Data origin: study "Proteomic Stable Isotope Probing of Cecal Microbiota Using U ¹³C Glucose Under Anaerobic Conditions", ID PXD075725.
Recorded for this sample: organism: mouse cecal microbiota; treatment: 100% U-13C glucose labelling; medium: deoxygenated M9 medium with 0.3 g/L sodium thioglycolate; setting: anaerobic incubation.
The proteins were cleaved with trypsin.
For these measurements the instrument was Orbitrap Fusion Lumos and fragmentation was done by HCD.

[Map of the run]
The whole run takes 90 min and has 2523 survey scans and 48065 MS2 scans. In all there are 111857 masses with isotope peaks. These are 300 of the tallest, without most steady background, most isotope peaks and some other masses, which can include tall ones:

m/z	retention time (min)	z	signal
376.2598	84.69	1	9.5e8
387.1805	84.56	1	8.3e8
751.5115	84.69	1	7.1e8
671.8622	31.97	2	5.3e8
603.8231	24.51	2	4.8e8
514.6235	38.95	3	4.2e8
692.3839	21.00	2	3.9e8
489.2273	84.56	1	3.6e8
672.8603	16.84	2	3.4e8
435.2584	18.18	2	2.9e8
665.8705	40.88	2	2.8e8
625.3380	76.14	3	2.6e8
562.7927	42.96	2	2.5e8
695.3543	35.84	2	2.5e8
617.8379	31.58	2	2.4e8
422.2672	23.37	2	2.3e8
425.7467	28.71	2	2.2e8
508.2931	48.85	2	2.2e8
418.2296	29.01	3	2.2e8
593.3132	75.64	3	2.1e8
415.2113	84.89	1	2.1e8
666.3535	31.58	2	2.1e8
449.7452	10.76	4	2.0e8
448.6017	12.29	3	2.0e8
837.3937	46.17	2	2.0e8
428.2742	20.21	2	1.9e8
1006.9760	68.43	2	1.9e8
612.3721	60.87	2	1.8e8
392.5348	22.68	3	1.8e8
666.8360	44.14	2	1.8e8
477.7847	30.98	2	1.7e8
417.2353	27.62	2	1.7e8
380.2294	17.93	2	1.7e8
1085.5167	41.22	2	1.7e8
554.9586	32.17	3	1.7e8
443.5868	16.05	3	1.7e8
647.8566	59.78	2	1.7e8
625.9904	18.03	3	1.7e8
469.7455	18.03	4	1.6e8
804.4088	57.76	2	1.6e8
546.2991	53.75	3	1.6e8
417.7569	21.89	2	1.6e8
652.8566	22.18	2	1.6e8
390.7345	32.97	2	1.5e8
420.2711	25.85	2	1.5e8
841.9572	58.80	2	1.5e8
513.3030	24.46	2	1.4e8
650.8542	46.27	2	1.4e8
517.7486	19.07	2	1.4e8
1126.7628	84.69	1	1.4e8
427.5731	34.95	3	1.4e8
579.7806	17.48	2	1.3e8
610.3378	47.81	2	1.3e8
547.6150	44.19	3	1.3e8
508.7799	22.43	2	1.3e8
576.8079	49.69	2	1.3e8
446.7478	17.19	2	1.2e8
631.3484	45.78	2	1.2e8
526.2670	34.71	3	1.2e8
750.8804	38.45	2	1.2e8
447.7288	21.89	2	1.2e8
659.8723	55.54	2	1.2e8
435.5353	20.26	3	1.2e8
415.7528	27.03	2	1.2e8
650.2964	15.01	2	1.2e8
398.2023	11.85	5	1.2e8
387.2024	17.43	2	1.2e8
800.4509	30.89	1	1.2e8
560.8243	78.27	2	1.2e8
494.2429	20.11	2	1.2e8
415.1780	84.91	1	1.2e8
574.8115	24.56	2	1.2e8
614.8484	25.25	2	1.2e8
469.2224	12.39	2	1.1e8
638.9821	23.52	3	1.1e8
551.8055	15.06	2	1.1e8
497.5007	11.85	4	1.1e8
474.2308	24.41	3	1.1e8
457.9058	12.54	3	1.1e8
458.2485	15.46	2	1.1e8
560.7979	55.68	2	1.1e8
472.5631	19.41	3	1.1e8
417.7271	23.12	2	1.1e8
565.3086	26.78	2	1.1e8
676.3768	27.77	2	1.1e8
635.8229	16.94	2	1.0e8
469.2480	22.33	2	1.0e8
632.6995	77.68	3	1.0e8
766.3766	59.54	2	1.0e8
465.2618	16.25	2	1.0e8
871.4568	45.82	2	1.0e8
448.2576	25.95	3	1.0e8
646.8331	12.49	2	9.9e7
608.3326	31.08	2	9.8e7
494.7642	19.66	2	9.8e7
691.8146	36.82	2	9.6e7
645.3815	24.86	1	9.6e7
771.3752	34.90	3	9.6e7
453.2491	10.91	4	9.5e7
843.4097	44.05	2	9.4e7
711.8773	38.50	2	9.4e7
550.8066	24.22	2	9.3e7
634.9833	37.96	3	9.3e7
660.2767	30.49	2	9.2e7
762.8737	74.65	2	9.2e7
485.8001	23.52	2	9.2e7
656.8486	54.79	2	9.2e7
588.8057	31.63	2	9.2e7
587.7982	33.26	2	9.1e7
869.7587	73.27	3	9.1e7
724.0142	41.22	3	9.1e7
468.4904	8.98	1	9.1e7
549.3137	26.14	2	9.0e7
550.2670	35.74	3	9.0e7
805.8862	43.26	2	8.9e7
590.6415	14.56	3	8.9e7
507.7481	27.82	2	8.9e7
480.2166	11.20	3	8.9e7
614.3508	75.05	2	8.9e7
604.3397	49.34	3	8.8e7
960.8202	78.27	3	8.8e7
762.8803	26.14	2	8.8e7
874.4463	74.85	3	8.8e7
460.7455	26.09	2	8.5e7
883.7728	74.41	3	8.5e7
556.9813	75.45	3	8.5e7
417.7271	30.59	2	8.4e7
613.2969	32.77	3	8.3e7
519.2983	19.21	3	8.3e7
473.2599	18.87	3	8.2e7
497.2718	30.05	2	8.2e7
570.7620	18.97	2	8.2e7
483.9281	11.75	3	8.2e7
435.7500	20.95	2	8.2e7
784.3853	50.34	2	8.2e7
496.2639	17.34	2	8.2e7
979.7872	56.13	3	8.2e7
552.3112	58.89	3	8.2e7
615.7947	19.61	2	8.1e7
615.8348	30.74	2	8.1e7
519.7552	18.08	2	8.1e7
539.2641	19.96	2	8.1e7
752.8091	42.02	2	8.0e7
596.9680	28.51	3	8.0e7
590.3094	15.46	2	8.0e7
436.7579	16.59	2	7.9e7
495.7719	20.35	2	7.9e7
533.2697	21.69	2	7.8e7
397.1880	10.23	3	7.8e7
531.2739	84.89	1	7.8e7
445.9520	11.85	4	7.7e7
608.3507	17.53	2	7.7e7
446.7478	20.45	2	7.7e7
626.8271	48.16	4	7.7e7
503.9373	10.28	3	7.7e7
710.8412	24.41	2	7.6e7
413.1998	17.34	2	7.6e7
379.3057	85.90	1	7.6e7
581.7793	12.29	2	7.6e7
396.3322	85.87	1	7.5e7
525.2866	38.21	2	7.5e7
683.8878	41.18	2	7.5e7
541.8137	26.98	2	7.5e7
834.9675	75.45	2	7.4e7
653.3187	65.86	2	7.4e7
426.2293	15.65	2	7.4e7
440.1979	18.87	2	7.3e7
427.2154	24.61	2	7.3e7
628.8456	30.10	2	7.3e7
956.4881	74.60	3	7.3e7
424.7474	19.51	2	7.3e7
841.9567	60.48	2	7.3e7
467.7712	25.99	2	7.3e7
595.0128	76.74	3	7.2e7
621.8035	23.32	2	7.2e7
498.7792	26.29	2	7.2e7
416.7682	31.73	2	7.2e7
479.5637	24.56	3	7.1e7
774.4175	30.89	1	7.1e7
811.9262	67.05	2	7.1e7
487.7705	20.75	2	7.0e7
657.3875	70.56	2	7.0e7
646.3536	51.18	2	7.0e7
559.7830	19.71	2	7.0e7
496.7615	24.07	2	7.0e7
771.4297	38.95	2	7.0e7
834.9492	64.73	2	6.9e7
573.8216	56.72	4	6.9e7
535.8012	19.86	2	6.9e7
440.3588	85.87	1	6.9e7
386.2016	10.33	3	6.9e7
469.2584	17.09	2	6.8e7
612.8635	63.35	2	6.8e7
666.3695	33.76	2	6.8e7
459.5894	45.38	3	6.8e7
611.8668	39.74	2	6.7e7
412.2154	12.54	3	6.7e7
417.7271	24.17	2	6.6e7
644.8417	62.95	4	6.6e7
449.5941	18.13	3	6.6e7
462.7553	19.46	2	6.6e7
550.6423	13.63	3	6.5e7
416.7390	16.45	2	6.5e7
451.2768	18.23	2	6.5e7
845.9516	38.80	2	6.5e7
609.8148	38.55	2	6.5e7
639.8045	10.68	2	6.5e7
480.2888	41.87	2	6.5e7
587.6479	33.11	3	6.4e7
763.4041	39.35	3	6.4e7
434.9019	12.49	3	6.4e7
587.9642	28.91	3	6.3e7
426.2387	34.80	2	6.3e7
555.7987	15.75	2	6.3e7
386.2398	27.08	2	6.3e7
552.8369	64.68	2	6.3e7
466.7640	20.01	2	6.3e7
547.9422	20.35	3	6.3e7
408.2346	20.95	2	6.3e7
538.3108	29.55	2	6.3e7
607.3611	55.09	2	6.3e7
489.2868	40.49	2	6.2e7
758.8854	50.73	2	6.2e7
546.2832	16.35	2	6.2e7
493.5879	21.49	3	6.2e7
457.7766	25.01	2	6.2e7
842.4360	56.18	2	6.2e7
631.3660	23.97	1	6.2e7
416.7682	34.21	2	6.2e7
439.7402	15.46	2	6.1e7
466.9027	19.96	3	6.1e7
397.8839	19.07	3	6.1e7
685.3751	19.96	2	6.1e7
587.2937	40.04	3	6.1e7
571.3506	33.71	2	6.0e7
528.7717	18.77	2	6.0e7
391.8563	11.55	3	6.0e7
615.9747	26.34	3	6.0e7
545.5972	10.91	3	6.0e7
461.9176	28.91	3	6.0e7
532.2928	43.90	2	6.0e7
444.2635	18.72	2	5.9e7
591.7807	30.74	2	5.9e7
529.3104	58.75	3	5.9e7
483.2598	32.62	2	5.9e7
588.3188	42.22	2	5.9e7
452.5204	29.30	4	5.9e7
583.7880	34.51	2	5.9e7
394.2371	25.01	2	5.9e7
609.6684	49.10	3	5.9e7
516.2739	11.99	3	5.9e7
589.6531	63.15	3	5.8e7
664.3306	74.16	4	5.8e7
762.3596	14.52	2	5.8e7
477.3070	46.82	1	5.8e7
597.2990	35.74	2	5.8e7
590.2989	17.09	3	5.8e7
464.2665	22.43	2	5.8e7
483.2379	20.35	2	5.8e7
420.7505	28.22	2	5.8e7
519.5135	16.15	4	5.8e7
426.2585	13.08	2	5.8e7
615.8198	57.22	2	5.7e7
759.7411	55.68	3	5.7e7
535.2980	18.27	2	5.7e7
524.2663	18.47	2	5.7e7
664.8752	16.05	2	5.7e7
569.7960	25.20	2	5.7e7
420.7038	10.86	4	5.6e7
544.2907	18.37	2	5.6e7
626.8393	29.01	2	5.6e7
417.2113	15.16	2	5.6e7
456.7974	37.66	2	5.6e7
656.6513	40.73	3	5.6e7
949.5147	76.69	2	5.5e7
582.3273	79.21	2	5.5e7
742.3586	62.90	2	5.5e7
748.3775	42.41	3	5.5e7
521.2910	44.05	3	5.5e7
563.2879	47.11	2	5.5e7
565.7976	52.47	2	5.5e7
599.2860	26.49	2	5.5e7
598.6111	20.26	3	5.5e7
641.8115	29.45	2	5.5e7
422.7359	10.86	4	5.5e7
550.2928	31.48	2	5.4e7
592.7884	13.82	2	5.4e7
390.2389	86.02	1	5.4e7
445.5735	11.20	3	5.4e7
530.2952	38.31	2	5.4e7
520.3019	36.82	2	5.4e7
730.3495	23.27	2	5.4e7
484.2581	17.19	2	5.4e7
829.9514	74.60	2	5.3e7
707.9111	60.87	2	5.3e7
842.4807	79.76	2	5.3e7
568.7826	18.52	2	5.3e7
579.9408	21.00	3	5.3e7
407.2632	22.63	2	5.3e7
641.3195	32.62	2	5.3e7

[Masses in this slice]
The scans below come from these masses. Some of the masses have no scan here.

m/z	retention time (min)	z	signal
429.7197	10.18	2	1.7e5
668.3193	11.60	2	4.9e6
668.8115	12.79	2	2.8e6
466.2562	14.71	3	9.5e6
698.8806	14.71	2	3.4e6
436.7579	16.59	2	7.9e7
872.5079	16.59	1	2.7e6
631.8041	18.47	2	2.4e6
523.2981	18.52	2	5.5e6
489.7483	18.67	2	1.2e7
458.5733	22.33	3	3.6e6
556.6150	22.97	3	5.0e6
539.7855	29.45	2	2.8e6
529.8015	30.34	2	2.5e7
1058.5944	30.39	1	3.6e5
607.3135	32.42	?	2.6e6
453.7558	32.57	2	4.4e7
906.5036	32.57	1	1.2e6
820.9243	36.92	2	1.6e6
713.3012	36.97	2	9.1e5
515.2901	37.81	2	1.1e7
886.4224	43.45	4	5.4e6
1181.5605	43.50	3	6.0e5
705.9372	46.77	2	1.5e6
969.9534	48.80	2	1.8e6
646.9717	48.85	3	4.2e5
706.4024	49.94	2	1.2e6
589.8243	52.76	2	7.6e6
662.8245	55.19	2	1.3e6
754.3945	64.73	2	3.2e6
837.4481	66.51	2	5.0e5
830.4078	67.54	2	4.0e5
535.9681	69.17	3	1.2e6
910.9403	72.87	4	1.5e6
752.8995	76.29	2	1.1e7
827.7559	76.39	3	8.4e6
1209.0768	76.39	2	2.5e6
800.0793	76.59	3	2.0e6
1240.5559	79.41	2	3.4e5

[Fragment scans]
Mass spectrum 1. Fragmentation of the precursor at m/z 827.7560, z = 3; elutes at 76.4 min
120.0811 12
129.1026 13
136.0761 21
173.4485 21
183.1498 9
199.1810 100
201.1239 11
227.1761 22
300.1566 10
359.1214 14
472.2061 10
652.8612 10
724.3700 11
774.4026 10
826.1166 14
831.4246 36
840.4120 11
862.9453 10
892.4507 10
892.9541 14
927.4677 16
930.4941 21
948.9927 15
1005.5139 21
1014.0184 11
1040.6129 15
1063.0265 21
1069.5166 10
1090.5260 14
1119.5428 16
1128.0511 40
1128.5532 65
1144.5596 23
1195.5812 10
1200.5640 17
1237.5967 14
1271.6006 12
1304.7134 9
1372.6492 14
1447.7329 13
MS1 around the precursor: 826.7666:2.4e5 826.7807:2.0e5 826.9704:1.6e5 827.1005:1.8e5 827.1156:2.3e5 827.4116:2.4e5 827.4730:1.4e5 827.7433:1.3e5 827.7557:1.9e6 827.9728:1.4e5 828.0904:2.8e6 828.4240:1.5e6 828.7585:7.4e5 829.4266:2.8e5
Potential peptides:
1. LINDELNLALTAMQTYEASDKK: 0.90
Labelled peaks: 129.1026 y(1)-H2O | 136.0761 imm. Y | 199.1810 a(2) | 227.1761 b(2) | 359.1214 int NDE | 472.2061 int INDE | 840.4120 y(7) | 892.4507 y(16)++ | 892.9541 y(16)++ isotope | 948.9927 y(17)++ | 1069.5166 y(9) | 1119.5428 y(20)-NH3++ | 1128.0511 y(20)++ | 1128.5532 y(20)++ isotope | 1200.5640 y(10) | 1271.6006 y(11) | 1372.6492 y(12)

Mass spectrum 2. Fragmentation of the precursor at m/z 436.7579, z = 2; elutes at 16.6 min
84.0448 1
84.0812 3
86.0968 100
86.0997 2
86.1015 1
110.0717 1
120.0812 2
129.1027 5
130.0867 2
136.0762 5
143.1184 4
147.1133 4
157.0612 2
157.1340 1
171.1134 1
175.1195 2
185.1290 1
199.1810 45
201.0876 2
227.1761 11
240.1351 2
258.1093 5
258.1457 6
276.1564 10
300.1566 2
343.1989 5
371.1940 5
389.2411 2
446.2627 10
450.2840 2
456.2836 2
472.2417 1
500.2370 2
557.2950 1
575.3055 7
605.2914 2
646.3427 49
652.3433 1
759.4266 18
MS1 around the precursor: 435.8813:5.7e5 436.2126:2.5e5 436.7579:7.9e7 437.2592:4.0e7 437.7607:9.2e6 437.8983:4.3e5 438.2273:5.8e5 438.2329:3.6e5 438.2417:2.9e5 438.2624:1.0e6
Potential peptides:
1. ILAEGIEK: 0.99
Labelled peaks: 84.0448 imm. E-H2O | 84.0812 imm. K-NH3 | 86.0968 imm. L/I | 129.1027 y(1)-H2O | 130.0867 y(1)-NH3 | 143.1184 int GI-CO | 147.1133 y(1) | 157.1340 int LA-CO | 171.1134 int GI | 185.1290 int LA | 199.1810 a(2) | 201.0876 int AE | 227.1761 b(2) | 258.1093 int AEG | 258.1457 y(2)-H2O | 276.1564 y(2) | 300.1566 int EGI | 371.1940 int LAEG | 389.2411 y(3) | 446.2627 y(4) | 557.2950 y(5)-H2O | 575.3055 y(5) | 646.3427 y(6) | 759.4266 y(7)

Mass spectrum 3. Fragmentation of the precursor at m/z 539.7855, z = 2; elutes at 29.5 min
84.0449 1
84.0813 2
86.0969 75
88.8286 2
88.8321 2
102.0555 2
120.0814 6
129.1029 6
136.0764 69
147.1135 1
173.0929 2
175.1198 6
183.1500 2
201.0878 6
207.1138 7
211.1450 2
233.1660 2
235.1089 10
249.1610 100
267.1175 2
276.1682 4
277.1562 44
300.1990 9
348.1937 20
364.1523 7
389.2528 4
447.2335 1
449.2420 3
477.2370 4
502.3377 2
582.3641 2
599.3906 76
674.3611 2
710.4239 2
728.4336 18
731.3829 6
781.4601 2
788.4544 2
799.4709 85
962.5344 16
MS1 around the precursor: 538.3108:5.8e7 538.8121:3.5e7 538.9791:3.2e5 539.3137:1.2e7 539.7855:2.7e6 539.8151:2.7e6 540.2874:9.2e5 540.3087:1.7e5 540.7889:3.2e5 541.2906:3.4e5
Potential peptides:
1. FSIGGGIGQSR: 0.60
Labelled peaks: 84.0449 imm. Q-NH3 | 86.0969 imm. L/I | 120.0814 imm. F | 175.1198 y(1) | 207.1138 a(2) | 235.1089 b(2) | 348.1937 b(3) | 447.2335 y(4) | 674.3611 y(7) | 731.3829 y(8)

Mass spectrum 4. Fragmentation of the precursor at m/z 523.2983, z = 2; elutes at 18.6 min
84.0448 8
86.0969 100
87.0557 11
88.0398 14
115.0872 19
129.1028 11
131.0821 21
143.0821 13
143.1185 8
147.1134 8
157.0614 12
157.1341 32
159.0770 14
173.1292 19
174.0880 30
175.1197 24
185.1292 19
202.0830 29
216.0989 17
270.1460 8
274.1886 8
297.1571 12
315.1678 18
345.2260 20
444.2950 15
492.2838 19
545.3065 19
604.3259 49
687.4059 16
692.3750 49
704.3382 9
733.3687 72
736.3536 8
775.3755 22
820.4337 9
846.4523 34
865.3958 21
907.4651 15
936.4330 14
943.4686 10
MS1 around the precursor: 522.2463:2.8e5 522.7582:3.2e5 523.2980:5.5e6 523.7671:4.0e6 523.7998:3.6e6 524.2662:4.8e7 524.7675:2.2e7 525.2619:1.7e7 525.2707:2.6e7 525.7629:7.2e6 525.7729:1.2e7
Potential peptides:
1. ASTVAQIVEK: 0.90
Labelled peaks: 84.0448 imm. E-H2O | 86.0969 imm. L/I | 129.1028 y(1)-H2O | 131.0821 a(2) | 147.1134 y(1) | 159.0770 b(2) | 687.4059 y(6)
Probable second peptide in the scan: NSLEC(+57.02)VAVR, charge 2, m/z 524.27; its peaks: 175.1197 y(1) | 202.0830 b(2) | 274.1886 y(2) | 315.1678 b(3) | 345.2260 y(3) | 444.2950 y(4) | 604.3259 y(5) | 733.3687 y(6) | 846.4523 y(7)

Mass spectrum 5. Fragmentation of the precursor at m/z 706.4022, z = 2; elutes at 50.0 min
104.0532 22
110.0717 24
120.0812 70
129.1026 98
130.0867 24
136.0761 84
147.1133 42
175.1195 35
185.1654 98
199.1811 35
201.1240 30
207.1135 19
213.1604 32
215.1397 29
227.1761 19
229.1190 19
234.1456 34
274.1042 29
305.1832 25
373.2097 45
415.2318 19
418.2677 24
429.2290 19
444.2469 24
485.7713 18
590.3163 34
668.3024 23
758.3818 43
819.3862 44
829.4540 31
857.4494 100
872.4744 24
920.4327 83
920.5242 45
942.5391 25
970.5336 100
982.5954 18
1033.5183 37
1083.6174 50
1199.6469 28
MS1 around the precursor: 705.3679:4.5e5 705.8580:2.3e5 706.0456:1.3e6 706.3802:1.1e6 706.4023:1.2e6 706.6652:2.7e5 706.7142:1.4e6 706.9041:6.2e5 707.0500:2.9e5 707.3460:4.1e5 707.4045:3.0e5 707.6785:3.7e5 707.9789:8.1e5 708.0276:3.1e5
Potential peptides:
1. IVGC(+57.02)GAALLLAPEK: 0.90
Labelled peaks: 129.1026 y(1)-H2O | 130.0867 y(1)-NH3 | 147.1133 y(1) | 185.1654 a(2) | 213.1604 b(2) | 373.2097 y(3) | 444.2469 y(4) | 982.5954 y(10) | 1199.6469 y(12)

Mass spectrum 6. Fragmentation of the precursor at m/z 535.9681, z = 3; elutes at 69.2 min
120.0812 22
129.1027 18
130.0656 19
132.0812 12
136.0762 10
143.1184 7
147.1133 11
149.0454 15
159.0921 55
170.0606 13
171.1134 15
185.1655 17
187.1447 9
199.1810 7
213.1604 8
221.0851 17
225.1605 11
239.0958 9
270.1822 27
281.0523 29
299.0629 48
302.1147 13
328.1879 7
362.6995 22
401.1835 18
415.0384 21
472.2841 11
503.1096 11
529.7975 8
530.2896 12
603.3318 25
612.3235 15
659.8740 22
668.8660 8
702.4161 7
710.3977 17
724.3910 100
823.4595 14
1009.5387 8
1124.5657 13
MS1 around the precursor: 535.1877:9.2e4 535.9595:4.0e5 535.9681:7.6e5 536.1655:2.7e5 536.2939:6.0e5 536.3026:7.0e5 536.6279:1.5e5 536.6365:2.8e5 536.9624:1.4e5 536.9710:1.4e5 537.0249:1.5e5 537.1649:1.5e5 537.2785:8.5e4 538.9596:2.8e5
Potential peptides:
1. IGVIVDWVPAHFPR: 0.99
Labelled peaks: 120.0812 imm. F | 143.1184 a(2) | 159.0921 imm. W | 171.1134 b(2) | 185.1655 int VI-CO | 213.1604 int VI | 270.1822 b(3) | 302.1147 int DW | 328.1879 int IVD | 362.6995 y(6)++ | 401.1835 int VDW | 530.2896 precursor-NH3+++ | 612.3235 y(10)++ | 668.8660 y(11)++ | 724.3910 y(6) | 823.4595 y(7) | 1009.5387 y(8) | 1124.5657 y(9)

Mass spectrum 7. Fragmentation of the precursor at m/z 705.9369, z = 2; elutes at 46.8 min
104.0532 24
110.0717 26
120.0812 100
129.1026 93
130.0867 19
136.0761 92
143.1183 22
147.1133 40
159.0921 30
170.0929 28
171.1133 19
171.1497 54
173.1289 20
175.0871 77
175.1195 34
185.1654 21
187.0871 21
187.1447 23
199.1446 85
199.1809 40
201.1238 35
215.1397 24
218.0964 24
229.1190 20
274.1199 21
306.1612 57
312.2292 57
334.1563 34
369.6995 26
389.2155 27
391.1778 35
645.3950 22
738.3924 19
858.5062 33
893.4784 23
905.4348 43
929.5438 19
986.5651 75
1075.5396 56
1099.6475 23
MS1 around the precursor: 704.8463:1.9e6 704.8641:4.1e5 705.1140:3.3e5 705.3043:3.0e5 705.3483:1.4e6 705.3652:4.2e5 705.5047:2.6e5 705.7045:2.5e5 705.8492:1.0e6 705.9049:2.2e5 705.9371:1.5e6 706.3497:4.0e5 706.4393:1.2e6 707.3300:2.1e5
Potential peptides:
1. VVIIGAGGVGTVVAAK: 0.90
Labelled peaks: 129.1026 y(1)-H2O | 130.0867 y(1)-NH3 | 147.1133 y(1) | 171.1497 a(2) | 199.1446 b(2) | 201.1238 y(2)-NH3 | 312.2292 b(3) | 645.3950 y(7) | 858.5062 y(10) | 929.5438 y(11) | 986.5651 y(12) | 1099.6475 y(13)
Probable second peptide in the scan: FWGLGSDGTVGANK, charge 2, m/z 704.85; its peaks: 334.1563 b(2) | 389.2155 y(4) | 391.1778 b(3) | 905.4348 y(10) | 1075.5396 y(12)

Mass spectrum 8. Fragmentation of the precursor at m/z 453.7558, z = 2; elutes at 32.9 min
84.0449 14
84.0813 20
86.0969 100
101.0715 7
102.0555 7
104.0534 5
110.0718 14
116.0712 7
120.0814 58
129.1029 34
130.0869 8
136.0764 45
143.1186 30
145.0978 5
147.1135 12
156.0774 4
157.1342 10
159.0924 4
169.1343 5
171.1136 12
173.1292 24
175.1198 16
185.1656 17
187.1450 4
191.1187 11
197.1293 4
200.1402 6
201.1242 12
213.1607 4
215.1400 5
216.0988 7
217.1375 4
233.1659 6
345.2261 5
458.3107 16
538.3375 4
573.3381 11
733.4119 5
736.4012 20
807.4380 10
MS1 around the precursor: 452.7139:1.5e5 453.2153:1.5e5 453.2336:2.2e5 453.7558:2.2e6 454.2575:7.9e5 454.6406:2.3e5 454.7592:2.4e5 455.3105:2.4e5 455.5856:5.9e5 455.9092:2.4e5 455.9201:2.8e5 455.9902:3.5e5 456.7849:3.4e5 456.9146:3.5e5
Potential peptides:
1. VAYDLGLR: 0.99
Labelled peaks: 86.0969 imm. L/I | 136.0764 imm. Y | 143.1186 a(2) | 171.1136 b(2) | 175.1198 y(1) | 345.2261 y(3) | 458.3107 y(4) | 573.3381 y(5) | 736.4012 y(6) | 807.4380 y(7)

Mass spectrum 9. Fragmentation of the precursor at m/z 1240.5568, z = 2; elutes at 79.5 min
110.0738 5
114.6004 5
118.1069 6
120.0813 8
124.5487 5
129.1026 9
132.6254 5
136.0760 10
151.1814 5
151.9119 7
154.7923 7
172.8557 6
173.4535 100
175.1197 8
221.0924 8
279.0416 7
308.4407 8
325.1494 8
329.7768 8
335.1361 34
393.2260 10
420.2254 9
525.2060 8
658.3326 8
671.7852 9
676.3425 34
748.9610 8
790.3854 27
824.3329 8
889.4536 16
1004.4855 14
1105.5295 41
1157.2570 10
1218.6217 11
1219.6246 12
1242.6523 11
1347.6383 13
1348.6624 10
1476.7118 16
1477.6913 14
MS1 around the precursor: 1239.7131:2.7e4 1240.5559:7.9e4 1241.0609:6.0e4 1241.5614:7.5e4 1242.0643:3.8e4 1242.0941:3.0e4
Potential peptides:
1. YGNLFDMYEEITDVNPGEFAR: 0.99
Labelled peaks: 120.0813 imm. F | 136.0760 imm. Y | 175.1197 y(1) | 221.0924 b(2) | 335.1361 b(3) | 393.2260 y(3) | 658.3326 y(6)-H2O | 676.3425 y(6) | 790.3854 y(7) | 824.3329 b(7)-NH3 | 889.4536 y(8) | 1004.4855 y(9) | 1105.5295 y(10) | 1218.6217 y(11) | 1219.6246 y(11) isotope | 1476.7118 y(13)

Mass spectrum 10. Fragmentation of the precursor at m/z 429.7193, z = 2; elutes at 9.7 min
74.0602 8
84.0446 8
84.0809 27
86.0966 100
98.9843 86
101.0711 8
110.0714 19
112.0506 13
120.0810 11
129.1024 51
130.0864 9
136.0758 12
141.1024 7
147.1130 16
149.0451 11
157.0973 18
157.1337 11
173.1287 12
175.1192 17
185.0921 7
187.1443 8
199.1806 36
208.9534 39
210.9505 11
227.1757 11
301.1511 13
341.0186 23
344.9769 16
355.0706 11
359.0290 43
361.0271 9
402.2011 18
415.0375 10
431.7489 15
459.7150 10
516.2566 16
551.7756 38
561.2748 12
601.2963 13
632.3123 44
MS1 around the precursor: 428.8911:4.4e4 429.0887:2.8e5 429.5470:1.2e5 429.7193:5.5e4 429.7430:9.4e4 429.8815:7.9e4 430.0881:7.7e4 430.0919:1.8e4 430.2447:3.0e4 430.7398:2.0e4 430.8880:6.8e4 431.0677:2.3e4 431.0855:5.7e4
Potential peptides:
1. GVTPEEAR: 0.25
Labelled peaks: 74.0602 imm. T | 84.0446 imm. E-H2O | 129.1024 a(2) | 157.0973 b(2) | 175.1192 y(1) | 301.1511 y(5)++ | 601.2963 y(5)

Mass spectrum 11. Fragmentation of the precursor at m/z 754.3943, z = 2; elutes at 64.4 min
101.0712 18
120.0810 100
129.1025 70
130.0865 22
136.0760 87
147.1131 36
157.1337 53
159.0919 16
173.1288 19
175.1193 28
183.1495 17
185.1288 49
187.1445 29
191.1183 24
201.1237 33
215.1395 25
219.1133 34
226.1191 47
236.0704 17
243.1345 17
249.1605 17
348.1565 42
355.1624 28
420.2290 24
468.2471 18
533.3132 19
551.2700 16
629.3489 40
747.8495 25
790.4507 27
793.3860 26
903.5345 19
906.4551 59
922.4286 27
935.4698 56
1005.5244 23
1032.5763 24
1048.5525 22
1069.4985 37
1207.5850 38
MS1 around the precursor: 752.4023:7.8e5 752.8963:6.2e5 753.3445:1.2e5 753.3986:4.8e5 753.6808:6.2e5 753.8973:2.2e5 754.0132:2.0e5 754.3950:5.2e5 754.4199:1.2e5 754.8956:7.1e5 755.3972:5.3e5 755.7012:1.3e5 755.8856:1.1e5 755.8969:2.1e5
Potential peptides: unknown

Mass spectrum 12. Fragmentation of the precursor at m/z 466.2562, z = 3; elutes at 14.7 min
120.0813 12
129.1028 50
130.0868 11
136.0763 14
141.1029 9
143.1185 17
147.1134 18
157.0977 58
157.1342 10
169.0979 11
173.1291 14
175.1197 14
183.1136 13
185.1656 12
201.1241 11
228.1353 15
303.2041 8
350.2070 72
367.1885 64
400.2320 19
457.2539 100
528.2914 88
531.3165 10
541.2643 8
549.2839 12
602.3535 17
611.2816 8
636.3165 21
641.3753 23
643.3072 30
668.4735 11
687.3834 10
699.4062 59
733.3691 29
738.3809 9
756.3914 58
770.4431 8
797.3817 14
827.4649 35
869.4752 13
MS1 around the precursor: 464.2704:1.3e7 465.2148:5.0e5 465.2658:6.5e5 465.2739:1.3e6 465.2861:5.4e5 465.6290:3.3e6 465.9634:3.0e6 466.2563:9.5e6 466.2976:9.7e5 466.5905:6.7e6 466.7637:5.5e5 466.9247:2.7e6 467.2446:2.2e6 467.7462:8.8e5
Potential peptides:
1. KSPDGTGIIAGGPAR: 0.99
Labelled peaks: 141.1029 int PA-CO | 157.0977 b(3)++ | 169.0979 int PA | 175.1197 y(1) | 400.2320 y(4) | 457.2539 y(5) | 528.2914 y(6) | 541.2643 int PDGTGI | 641.3753 y(7) | 643.3072 b(7) | 738.3809 b(8)-H2O | 756.3914 b(8) | 869.4752 b(9)

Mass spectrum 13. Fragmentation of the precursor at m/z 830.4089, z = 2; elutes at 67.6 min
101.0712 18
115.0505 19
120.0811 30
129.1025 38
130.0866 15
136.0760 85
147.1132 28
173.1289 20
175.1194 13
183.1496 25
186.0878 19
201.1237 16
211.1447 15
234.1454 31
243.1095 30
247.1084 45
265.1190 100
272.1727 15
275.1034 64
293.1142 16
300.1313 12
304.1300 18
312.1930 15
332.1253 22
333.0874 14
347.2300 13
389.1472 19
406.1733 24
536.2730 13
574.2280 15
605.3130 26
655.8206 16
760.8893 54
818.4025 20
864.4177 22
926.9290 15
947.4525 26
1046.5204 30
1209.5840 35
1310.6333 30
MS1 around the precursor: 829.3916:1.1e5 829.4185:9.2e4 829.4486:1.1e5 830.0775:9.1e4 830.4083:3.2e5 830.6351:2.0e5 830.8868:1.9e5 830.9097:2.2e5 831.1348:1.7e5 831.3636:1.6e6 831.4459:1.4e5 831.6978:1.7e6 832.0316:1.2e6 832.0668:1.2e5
Potential peptides:
1. SIMNVTFVMTPEYK: 0.60
Labelled peaks: 120.0811 imm. F | 129.1025 y(1)-H2O | 130.0866 y(1)-NH3 | 136.0760 imm. Y | 147.1132 y(1) | 173.1289 a(2) | 201.1237 b(2) | 536.2730 y(4) | 655.8206 y(11)-H2O++ | 1310.6333 y(11)-H2O

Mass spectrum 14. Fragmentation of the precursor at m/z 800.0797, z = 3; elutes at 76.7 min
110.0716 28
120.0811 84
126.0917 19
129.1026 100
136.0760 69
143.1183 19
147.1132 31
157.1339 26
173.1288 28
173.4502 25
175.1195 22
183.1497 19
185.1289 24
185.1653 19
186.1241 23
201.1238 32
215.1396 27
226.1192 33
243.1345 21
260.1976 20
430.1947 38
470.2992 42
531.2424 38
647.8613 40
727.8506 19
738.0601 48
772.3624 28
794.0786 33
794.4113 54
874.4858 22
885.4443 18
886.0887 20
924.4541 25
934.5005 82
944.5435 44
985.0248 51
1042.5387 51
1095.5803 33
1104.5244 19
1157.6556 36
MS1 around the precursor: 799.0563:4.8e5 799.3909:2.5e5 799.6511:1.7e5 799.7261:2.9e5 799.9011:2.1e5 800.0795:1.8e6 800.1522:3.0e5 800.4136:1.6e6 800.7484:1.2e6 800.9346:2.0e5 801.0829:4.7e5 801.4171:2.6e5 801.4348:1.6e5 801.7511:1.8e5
Potential peptides:
1. ADKDTPYDVVHNVLDNLQTLK: 0.90
Labelled peaks: 110.0716 imm. H | 129.1026 y(1)-H2O | 136.0760 imm. Y | 147.1132 y(1) | 215.1396 int TL | 260.1976 y(2) | 430.1947 b(4) | 531.2424 b(5) | 647.8613 y(11)++ | 727.8506 b(13)++ | 738.0601 y(19)+++ | 794.0786 precursor-H2O+++ | 794.4113 precursor-NH3+++ | 934.5005 y(16)++ | 944.5435 y(8) | 985.0248 y(17)++ | 1042.5387 y(18)++ | 1104.5244 b(10) | 1157.6556 y(10)

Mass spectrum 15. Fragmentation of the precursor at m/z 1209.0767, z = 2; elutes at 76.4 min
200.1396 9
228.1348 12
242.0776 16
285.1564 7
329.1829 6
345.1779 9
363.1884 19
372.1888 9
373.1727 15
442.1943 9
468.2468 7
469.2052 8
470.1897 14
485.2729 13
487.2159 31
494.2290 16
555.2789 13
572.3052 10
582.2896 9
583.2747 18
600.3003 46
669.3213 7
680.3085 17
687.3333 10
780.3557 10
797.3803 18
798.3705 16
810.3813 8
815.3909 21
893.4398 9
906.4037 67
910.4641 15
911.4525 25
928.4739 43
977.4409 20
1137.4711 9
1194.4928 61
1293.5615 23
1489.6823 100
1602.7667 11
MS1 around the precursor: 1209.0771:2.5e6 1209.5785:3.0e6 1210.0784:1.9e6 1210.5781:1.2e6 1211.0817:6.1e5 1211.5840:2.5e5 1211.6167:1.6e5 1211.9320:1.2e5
Potential peptides: unknown

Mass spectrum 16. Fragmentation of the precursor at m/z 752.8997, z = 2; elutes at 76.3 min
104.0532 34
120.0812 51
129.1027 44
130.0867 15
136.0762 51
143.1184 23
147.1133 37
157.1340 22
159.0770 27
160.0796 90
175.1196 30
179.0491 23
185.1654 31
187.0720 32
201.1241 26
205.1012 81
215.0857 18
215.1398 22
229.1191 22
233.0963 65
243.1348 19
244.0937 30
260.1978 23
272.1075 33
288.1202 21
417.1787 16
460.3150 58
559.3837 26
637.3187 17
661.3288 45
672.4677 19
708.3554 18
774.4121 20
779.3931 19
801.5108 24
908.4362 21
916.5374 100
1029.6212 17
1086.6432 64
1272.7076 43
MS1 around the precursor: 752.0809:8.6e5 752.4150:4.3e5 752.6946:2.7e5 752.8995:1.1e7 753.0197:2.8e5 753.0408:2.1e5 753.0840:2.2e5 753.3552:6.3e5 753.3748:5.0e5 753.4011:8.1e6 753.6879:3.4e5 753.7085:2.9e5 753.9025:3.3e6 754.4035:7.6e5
Potential peptides:
1. MTGEGIDELVSLIK: 0.99
Labelled peaks: 104.0532 imm. M | 129.1027 y(1)-H2O | 130.0867 y(1)-NH3 | 147.1133 y(1) | 159.0770 int TG | 187.0720 int GE | 201.1241 int SL | 205.1012 a(2) | 215.0857 b(2)-H2O | 215.1398 int EL-CO | 229.1191 int ID | 233.0963 b(2) | 243.1348 int EL | 244.0937 int GEG | 260.1978 y(2) | 272.1075 b(3)-H2O | 288.1202 int TGE | 460.3150 y(4) | 559.3837 y(5) | 672.4677 y(6) | 801.5108 y(7) | 916.5374 y(8) | 1029.6212 y(9) | 1086.6432 y(10) | 1272.7076 y(12)

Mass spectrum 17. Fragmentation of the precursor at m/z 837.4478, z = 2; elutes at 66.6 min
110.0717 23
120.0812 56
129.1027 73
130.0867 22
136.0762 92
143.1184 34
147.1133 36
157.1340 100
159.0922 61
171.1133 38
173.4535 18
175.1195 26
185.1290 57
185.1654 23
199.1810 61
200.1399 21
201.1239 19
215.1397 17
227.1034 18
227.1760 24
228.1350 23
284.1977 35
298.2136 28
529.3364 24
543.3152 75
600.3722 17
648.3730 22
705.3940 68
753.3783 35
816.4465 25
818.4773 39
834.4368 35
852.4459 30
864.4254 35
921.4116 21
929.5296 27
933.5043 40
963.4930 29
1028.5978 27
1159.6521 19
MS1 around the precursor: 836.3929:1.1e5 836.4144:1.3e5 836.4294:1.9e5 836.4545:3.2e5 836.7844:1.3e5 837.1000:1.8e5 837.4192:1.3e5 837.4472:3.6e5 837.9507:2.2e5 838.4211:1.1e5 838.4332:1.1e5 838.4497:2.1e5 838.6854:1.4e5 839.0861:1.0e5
Potential peptides:
1. LIWDNVVYQPGELK: 0.90
Labelled peaks: 129.1027 y(1)-H2O | 130.0867 y(1)-NH3 | 136.0762 imm. Y | 147.1133 y(1) | 159.0922 imm. W | 199.1810 a(2) | 227.1760 b(2) | 543.3152 y(5) | 834.4368 y(7) | 933.5043 y(8)

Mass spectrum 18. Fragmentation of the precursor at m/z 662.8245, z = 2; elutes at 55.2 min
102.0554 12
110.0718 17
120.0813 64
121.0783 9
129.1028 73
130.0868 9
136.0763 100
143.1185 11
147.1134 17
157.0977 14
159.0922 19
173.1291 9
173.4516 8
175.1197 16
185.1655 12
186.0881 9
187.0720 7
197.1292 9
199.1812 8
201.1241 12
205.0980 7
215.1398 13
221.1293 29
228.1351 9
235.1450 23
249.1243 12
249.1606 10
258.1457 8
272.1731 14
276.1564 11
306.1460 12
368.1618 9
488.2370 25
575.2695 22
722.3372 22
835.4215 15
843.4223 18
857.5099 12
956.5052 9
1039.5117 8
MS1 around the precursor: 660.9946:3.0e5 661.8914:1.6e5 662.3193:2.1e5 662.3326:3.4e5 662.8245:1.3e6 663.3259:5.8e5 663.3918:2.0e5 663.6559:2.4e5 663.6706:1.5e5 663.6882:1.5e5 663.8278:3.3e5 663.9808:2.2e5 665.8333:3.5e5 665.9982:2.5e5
Potential peptides:
1. GVEGFLFSPDEK: 0.99
Labelled peaks: 102.0554 imm. E | 120.0813 imm. F | 129.1028 a(2) | 130.0868 y(1)-NH3 | 147.1134 y(1) | 157.0977 b(2) | 187.0720 int EG | 205.0980 int GF | 258.1457 a(3) | 276.1564 y(2) | 488.2370 y(4) | 575.2695 y(5) | 722.3372 y(6) | 835.4215 y(7) | 1039.5117 y(9)

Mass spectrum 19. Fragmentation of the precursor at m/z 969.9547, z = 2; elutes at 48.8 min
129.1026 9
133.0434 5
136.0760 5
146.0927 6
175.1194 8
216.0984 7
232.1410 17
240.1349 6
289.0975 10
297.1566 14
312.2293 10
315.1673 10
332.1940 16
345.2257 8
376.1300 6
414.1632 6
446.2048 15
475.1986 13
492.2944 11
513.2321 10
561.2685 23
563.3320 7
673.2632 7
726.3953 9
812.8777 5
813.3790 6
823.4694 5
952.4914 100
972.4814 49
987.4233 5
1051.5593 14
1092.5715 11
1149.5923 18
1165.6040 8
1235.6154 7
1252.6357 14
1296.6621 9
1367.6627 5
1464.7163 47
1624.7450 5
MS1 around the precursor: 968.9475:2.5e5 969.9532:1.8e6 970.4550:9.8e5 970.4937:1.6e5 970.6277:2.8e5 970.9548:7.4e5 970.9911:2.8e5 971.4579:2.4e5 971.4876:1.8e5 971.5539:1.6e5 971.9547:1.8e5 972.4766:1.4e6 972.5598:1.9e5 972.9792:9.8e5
Potential peptides:
1. VSQC(+57.02)PDSNVPEYAFIGR: 0.99
Labelled peaks: 133.0434 imm. C(cam) | 136.0760 imm. Y | 175.1194 y(1) | 216.0984 int SQ | 232.1410 y(2) | 289.0975 int QC(+57.02) | 297.1566 b(3)-H2O | 315.1673 b(3) | 345.2257 y(3) | 376.1300 int SQC(+57.02) | 414.1632 int PDSN | 475.1986 b(4) | 492.2944 y(4) | 513.2321 int PDSNV | 563.3320 y(5) | 726.3953 y(6) | 812.8777 y(14)++ | 813.3790 y(14)++ isotope | 952.4914 y(8) | 987.4233 b(9) | 1051.5593 y(9) | 1165.6040 y(10) | 1235.6154 y(11)-NH3 | 1252.6357 y(11) | 1367.6627 y(12) | 1464.7163 y(13) | 1624.7450 y(14)

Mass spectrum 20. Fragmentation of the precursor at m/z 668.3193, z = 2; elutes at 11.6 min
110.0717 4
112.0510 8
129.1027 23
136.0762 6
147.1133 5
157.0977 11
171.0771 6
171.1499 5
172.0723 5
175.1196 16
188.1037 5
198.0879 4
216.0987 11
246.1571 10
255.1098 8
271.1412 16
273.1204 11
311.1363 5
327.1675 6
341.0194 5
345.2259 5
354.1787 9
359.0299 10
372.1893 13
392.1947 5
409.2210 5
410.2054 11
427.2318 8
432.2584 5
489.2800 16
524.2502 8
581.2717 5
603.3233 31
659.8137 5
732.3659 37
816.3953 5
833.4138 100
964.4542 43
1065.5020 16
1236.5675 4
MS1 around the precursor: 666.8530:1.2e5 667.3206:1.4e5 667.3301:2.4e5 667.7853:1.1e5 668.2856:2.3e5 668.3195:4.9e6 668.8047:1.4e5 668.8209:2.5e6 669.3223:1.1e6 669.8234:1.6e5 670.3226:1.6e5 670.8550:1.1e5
Potential peptides:
1. VGNTMTENGSVAR: 0.99
Labelled peaks: 129.1027 a(2) | 157.0977 b(2) | 172.0723 int GN | 175.1196 y(1) | 188.1037 int NT-CO | 198.0879 int NT-H2O | 216.0987 int NT | 246.1571 y(2) | 255.1098 int GNT-H2O | 271.1412 b(3) | 273.1204 int GNT | 345.2259 y(3) | 354.1787 b(4)-H2O | 372.1893 b(4) | 432.2584 y(4) | 489.2800 y(5) | 524.2502 y(10)-H2O++ | 581.2717 y(11)-H2O++ | 603.3233 y(6) | 659.8137 precursor-NH3++ | 732.3659 y(7) | 816.3953 y(8)-NH3 | 833.4138 y(8) | 964.4542 y(9) | 1065.5020 y(10) | 1236.5675 y(12)

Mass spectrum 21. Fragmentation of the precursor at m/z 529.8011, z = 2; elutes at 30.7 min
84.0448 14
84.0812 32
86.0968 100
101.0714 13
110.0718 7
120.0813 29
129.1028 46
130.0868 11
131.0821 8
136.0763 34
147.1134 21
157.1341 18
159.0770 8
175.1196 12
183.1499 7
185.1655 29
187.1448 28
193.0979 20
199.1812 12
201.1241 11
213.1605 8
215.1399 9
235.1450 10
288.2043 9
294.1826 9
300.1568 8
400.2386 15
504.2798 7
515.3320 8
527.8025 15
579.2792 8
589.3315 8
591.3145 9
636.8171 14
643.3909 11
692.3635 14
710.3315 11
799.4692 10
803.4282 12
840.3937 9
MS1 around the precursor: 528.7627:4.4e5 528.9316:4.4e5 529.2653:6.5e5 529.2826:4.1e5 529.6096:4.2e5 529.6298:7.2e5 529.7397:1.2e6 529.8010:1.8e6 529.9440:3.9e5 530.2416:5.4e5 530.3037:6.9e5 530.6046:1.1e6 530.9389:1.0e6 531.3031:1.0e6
Potential peptides:
1. GTGSLQLNLR: 0.99
Labelled peaks: 84.0448 imm. Q-NH3 | 86.0968 imm. L/I | 101.0714 imm. Q | 131.0821 a(2) | 159.0770 b(2) | 175.1196 y(1) | 288.2043 y(2) | 515.3320 y(4) | 643.3909 y(5)

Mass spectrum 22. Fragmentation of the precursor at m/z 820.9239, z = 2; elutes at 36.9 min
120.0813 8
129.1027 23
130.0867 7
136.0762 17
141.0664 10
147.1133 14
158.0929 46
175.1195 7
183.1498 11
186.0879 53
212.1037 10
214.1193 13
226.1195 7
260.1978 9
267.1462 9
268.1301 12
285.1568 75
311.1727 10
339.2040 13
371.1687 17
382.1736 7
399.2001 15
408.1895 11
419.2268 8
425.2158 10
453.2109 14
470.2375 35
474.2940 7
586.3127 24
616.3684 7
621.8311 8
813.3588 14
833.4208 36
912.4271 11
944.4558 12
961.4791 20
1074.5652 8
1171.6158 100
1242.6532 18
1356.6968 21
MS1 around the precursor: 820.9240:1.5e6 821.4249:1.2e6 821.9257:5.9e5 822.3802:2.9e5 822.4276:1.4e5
Potential peptides:
1. NAVNAPIQGC(+57.02)AADVIK: 0.99
Labelled peaks: 129.1027 y(1)-H2O | 130.0867 y(1)-NH3 | 147.1133 y(1) | 158.0929 a(2) | 186.0879 b(2) | 214.1193 int VN | 260.1978 y(2) | 267.1462 b(3)-H2O | 268.1301 b(3)-NH3 | 285.1568 b(3) | 339.2040 int PIQ | 382.1736 b(4)-NH3 | 399.2001 b(4) | 453.2109 b(5)-NH3 | 470.2375 b(5) | 474.2940 y(4) | 586.3127 y(11)++ | 616.3684 y(6) | 621.8311 y(12)++ | 833.4208 y(8) | 944.4558 y(9)-NH3 | 961.4791 y(9) | 1074.5652 y(10) | 1171.6158 y(11) | 1242.6532 y(12) | 1356.6968 y(13)

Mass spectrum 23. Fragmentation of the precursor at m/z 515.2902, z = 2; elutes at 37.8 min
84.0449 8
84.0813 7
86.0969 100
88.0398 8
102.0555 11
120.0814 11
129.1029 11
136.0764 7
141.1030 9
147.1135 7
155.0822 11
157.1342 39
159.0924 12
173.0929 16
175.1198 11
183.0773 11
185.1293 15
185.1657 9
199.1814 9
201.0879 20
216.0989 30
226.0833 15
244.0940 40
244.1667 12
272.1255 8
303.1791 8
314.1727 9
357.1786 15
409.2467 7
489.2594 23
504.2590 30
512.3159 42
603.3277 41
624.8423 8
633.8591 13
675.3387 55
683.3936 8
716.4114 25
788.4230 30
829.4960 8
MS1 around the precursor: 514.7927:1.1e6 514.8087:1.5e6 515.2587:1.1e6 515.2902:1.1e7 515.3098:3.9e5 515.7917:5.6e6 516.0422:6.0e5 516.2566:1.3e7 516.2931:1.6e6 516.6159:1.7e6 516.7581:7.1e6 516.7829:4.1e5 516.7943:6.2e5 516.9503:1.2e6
Potential peptides:
1. EAIIVGNWK: 0.99
Labelled peaks: 84.0449 imm. E-H2O | 84.0813 imm. K-NH3 | 86.0969 imm. L/I | 102.0555 a(1) | 129.1029 y(1)-H2O | 147.1135 y(1) | 159.0924 imm. W | 173.0929 a(2) | 183.0773 b(2)-H2O | 201.0879 b(2) | 314.1727 b(3) | 409.2467 b(4)-H2O | 504.2590 y(4) | 603.3277 y(5) | 716.4114 y(6) | 829.4960 y(7)

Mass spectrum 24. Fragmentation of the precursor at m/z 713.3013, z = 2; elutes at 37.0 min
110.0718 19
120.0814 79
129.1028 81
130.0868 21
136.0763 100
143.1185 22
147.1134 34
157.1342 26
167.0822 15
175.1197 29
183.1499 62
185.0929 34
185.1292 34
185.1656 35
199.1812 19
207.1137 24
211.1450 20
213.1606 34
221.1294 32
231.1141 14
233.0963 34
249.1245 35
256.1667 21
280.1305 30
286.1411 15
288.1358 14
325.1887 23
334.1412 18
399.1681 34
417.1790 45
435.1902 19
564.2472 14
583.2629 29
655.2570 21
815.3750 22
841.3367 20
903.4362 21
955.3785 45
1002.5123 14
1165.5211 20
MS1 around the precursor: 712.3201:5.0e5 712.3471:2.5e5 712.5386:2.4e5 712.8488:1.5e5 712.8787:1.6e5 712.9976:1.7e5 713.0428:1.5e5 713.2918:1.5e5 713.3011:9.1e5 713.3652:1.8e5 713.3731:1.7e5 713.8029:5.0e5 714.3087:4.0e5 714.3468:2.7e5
Potential peptides:
1. EMPINWC(+57.02)TSC(+57.02)K: 0.99
Labelled peaks: 129.1028 y(1)-H2O | 130.0868 y(1)-NH3 | 147.1134 y(1) | 233.0963 a(2) | 583.2629 y(9)++ | 655.2570 y(5) | 841.3367 y(6) | 955.3785 y(7) | 1165.5211 y(9)

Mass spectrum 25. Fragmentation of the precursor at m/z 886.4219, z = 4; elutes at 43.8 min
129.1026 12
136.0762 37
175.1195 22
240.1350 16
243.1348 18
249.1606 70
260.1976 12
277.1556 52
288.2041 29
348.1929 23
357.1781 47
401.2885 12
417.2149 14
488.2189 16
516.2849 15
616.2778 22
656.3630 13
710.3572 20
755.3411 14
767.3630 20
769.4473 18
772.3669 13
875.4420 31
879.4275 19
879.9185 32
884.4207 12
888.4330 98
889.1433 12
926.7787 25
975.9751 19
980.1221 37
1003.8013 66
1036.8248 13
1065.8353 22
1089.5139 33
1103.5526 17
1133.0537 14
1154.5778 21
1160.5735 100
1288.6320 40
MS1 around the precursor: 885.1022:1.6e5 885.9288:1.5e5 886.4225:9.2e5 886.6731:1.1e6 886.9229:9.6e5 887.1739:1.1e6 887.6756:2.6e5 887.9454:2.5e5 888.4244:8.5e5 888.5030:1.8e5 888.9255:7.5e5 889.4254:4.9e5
Potential peptides:
1. LYASVAC(+57.02)GQEAQNSIDSNSKPGYREGLEEELK: 0.90
Labelled peaks: 129.1026 y(1)-H2O | 136.0762 imm. Y | 243.1348 int LE | 249.1606 a(2) | 260.1976 y(2) | 277.1556 b(2) | 348.1929 b(3) | 417.2149 b(4)-H2O | 516.2849 b(5)-H2O | 710.3572 y(12)++ | 926.7787 y(25)+++ | 975.9751 y(17)++ | 980.1221 y(26)+++ | 1003.8013 y(27)+++ | 1036.8248 y(28)+++ | 1065.8353 y(29)+++ | 1089.5139 y(30)+++ | 1133.0537 y(20)++

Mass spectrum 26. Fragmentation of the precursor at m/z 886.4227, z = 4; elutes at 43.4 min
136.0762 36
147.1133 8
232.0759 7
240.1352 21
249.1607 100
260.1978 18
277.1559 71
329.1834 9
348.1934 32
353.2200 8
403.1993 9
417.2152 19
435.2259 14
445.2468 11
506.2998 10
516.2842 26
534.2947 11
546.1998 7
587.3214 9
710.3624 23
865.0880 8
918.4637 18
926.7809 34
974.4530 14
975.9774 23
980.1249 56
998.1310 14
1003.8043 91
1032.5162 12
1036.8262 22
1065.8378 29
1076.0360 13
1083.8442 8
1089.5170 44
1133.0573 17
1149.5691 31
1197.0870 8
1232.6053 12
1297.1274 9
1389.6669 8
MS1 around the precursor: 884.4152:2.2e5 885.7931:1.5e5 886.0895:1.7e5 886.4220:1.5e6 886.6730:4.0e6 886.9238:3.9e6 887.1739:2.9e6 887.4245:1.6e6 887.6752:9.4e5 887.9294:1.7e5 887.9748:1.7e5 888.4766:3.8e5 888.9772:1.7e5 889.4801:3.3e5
The same precursor as scan 25 and at about the same time. The peaks in common include that scan's y(17)++, y(20)++, y(25)+++, y(26)+++, y(27)+++, y(28)+++, y(29)+++ and y(30)+++.
Potential peptides:
1. LYASVAC(+57.02)GQEAQNSIDSNSKPGYREGLEEELK: 0.99
Labelled peaks: 136.0762 imm. Y | 147.1133 y(1) | 232.0759 int AC(+57.02) | 249.1607 a(2) | 260.1978 y(2) | 277.1559 b(2) | 329.1834 int ASVA | 348.1934 b(3) | 417.2152 b(4)-H2O | 435.2259 b(4) | 506.2998 a(5) | 516.2842 b(5)-H2O | 534.2947 b(5) | 587.3214 b(6)-H2O | 710.3624 y(12)++ | 865.0880 y(23)+++ | 918.4637 y(16)++ | 926.7809 y(25)+++ | 975.9774 y(17)++ | 980.1249 y(26)+++ | 1003.8043 y(27)+++ | 1032.5162 y(18)++ | 1036.8262 y(28)+++ | 1065.8378 y(29)+++ | 1076.0360 y(19)++ | 1089.5170 y(30)+++ | 1133.0573 y(20)++ | 1197.0870 y(21)++ | 1232.6053 y(22)++ | 1297.1274 y(23)++ | 1389.6669 y(25)++

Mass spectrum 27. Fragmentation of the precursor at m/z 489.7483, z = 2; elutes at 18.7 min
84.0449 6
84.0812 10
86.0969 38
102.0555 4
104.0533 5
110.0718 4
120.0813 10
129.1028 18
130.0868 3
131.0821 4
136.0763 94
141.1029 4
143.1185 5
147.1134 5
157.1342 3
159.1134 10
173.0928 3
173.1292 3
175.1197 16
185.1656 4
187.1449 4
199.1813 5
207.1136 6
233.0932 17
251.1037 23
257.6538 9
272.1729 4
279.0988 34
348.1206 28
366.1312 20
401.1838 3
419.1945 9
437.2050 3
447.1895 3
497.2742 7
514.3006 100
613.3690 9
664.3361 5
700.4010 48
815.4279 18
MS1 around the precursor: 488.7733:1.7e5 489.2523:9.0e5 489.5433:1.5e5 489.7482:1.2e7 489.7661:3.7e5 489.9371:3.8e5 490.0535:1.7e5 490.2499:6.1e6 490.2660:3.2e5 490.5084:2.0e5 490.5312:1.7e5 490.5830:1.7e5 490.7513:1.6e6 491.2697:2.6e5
Potential peptides:
1. YDSVPLER: 0.99
Labelled peaks: 84.0449 imm. E-H2O | 86.0969 imm. L/I | 102.0555 imm. E | 136.0763 imm. Y | 175.1197 y(1) | 251.1037 a(2) | 257.6538 y(4)++ | 279.0988 b(2) | 348.1206 b(3)-H2O | 366.1312 b(3) | 447.1895 b(4)-H2O | 497.2742 y(4)-NH3 | 514.3006 y(4) | 613.3690 y(5) | 700.4010 y(6) | 815.4279 y(7)

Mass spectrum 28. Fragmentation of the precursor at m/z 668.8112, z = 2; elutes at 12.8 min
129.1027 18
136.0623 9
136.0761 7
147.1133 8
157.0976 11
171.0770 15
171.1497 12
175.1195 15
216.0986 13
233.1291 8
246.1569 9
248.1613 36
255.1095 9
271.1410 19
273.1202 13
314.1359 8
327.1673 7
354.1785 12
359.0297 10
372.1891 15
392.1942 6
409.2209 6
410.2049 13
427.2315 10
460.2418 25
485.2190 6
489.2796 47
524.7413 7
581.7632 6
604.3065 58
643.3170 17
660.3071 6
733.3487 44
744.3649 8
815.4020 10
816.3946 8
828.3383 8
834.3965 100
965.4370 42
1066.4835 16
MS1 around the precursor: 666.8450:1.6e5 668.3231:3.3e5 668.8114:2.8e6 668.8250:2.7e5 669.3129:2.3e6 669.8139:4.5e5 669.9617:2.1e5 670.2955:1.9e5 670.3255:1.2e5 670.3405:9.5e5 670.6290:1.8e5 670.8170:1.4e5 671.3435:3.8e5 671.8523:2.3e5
Relative to scan 20, this peptide measures about 0.98 Da heavier. The peaks in common include that scan's b(2), b(3), b(4), y(1), y(2) and y(5). Shifted by that mass: scan 20's y(6) to 604.3065, y(7) to 733.3487, y(8) to 834.3965, y(9) to 965.4370, y(10) to 1066.4835.
Potential peptides:
1. VGNTMTEN(+0.98)GSVAR: 0.99
Labelled peaks: 129.1027 a(2) | 157.0976 b(2) | 175.1195 y(1) | 216.0986 int NT | 246.1569 y(2) | 255.1095 int GNT-H2O | 271.1410 b(3) | 273.1202 int GNT | 354.1785 b(4)-H2O | 372.1891 b(4) | 485.2190 b(5)-H2O | 489.2796 y(5) | 524.7413 y(10)-H2O++ | 581.7632 y(11)-H2O++ | 604.3065 y(6) | 660.3071 precursor-NH3++ | 733.3487 y(7) | 816.3946 y(8)-H2O | 834.3965 y(8) | 965.4370 y(9) | 1066.4835 y(10)

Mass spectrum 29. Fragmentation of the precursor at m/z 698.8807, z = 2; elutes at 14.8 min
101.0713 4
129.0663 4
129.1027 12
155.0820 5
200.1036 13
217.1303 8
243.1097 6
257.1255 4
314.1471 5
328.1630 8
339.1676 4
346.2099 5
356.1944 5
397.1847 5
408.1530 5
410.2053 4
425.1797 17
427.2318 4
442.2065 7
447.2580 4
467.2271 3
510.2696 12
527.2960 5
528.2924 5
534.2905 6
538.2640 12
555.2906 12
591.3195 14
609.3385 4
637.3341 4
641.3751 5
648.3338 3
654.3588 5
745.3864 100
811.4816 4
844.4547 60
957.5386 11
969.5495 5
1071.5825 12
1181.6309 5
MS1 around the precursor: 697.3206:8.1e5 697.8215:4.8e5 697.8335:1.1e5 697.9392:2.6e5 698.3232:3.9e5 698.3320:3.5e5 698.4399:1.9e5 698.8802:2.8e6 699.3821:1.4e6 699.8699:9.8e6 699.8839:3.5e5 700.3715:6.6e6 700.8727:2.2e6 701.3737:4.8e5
Potential peptides:
1. KSPDGTGIIAGGPAR: 0.90
Labelled peaks: 410.2053 b(4)-H2O | 467.2271 b(5)-H2O | 528.2924 y(6) | 591.3195 y(13)++ | 641.3751 y(7) | 811.4816 y(9) | 969.5495 y(11) | 1181.6309 y(13)

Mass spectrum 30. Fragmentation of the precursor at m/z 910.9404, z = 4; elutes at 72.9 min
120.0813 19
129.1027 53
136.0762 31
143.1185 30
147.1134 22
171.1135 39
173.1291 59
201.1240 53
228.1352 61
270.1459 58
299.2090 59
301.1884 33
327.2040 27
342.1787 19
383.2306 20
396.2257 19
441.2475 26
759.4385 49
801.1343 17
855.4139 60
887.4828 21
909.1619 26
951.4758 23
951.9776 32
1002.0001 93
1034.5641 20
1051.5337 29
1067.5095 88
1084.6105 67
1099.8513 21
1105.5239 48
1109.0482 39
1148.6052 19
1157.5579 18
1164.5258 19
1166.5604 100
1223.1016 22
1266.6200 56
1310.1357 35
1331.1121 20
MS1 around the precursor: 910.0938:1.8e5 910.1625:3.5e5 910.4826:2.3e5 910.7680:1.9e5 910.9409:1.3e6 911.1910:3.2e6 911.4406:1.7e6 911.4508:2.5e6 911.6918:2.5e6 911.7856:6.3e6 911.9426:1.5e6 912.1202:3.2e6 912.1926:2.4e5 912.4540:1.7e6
Potential peptides: unassigned

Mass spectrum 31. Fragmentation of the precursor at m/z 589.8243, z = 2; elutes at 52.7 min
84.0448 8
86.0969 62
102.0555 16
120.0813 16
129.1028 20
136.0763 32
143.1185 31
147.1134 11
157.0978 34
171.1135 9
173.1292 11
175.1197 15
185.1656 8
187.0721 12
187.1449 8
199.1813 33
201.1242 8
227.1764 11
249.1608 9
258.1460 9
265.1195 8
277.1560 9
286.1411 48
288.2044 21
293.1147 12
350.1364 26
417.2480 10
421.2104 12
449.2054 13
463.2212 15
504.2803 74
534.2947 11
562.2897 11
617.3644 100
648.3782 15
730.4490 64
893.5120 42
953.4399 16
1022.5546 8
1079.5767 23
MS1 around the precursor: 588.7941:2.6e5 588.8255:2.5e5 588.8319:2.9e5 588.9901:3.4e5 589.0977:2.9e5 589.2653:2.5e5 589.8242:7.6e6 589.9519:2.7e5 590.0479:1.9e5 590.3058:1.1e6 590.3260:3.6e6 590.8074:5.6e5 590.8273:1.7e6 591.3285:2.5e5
Potential peptides:
1. VGEYLISELR: 0.99
Labelled peaks: 84.0448 imm. E-H2O | 86.0969 imm. L/I | 102.0555 imm. E | 129.1028 a(2) | 136.0763 imm. Y | 157.0978 b(2) | 173.1292 int IS-CO | 175.1197 y(1) | 187.0721 int GE | 199.1813 int LI-CO | 201.1242 int IS | 227.1764 int LI | 249.1608 int YL-CO | 258.1460 a(3) | 265.1195 int EY-CO | 277.1560 int YL | 286.1411 b(3) | 288.2044 y(2) | 293.1147 int EY | 350.1364 int GEY | 417.2480 y(3) | 421.2104 a(4) | 449.2054 b(4) | 463.2212 int GEYL | 504.2803 y(4) | 534.2947 a(5) | 562.2897 b(5) | 617.3644 y(5) | 730.4490 y(6) | 893.5120 y(7) | 1022.5546 y(8) | 1079.5767 y(9)

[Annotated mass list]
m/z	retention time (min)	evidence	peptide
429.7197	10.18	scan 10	GVTPEEAR (only a guess)
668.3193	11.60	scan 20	VGNTMTENGSVAR
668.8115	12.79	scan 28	VGNTMTEN(+0.98)GSVAR
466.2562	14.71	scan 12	KSPDGTGIIAGGPAR
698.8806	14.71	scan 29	KSPDGTGIIAGGPAR
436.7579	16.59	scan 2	ILAEGIEK
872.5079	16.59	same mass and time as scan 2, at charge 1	ILAEGIEK
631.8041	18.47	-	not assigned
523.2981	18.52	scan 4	ASTVAQIVEK
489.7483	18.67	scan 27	YDSVPLER
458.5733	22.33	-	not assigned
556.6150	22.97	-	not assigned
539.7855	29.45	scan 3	FSIGGGIGQSR (uncertain)
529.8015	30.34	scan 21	GTGSLQLNLR
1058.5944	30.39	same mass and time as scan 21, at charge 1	GTGSLQLNLR
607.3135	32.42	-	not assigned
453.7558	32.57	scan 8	VAYDLGLR
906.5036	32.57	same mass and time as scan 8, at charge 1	VAYDLGLR
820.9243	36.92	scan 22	NAVNAPIQGC(+57.02)AADVIK
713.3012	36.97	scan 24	EMPINWC(+57.02)TSC(+57.02)K
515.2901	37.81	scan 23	EAIIVGNWK
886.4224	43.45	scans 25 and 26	LYASVAC(+57.02)GQEAQNSIDSNSKPGYREGLEEELK
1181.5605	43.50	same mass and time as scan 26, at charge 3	LYASVAC(+57.02)GQEAQNSIDSNSKPGYREGLEEELK
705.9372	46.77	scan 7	VVIIGAGGVGTVVAAK
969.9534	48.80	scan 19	VSQC(+57.02)PDSNVPEYAFIGR
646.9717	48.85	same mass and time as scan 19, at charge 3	VSQC(+57.02)PDSNVPEYAFIGR
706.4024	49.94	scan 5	IVGC(+57.02)GAALLLAPEK
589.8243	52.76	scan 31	VGEYLISELR
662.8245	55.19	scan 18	GVEGFLFSPDEK
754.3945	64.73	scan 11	not assigned
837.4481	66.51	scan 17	LIWDNVVYQPGELK
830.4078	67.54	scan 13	SIMNVTFVMTPEYK (uncertain)
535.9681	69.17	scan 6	IGVIVDWVPAHFPR
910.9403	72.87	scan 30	not assigned
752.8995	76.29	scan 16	MTGEGIDELVSLIK
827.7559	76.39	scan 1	LINDELNLALTAMQTYEASDKK
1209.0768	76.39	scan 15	not assigned
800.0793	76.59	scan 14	ADKDTPYDVVHNVLDNLQTLK
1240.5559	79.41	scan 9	YGNLFDMYEEITDVNPGEFAR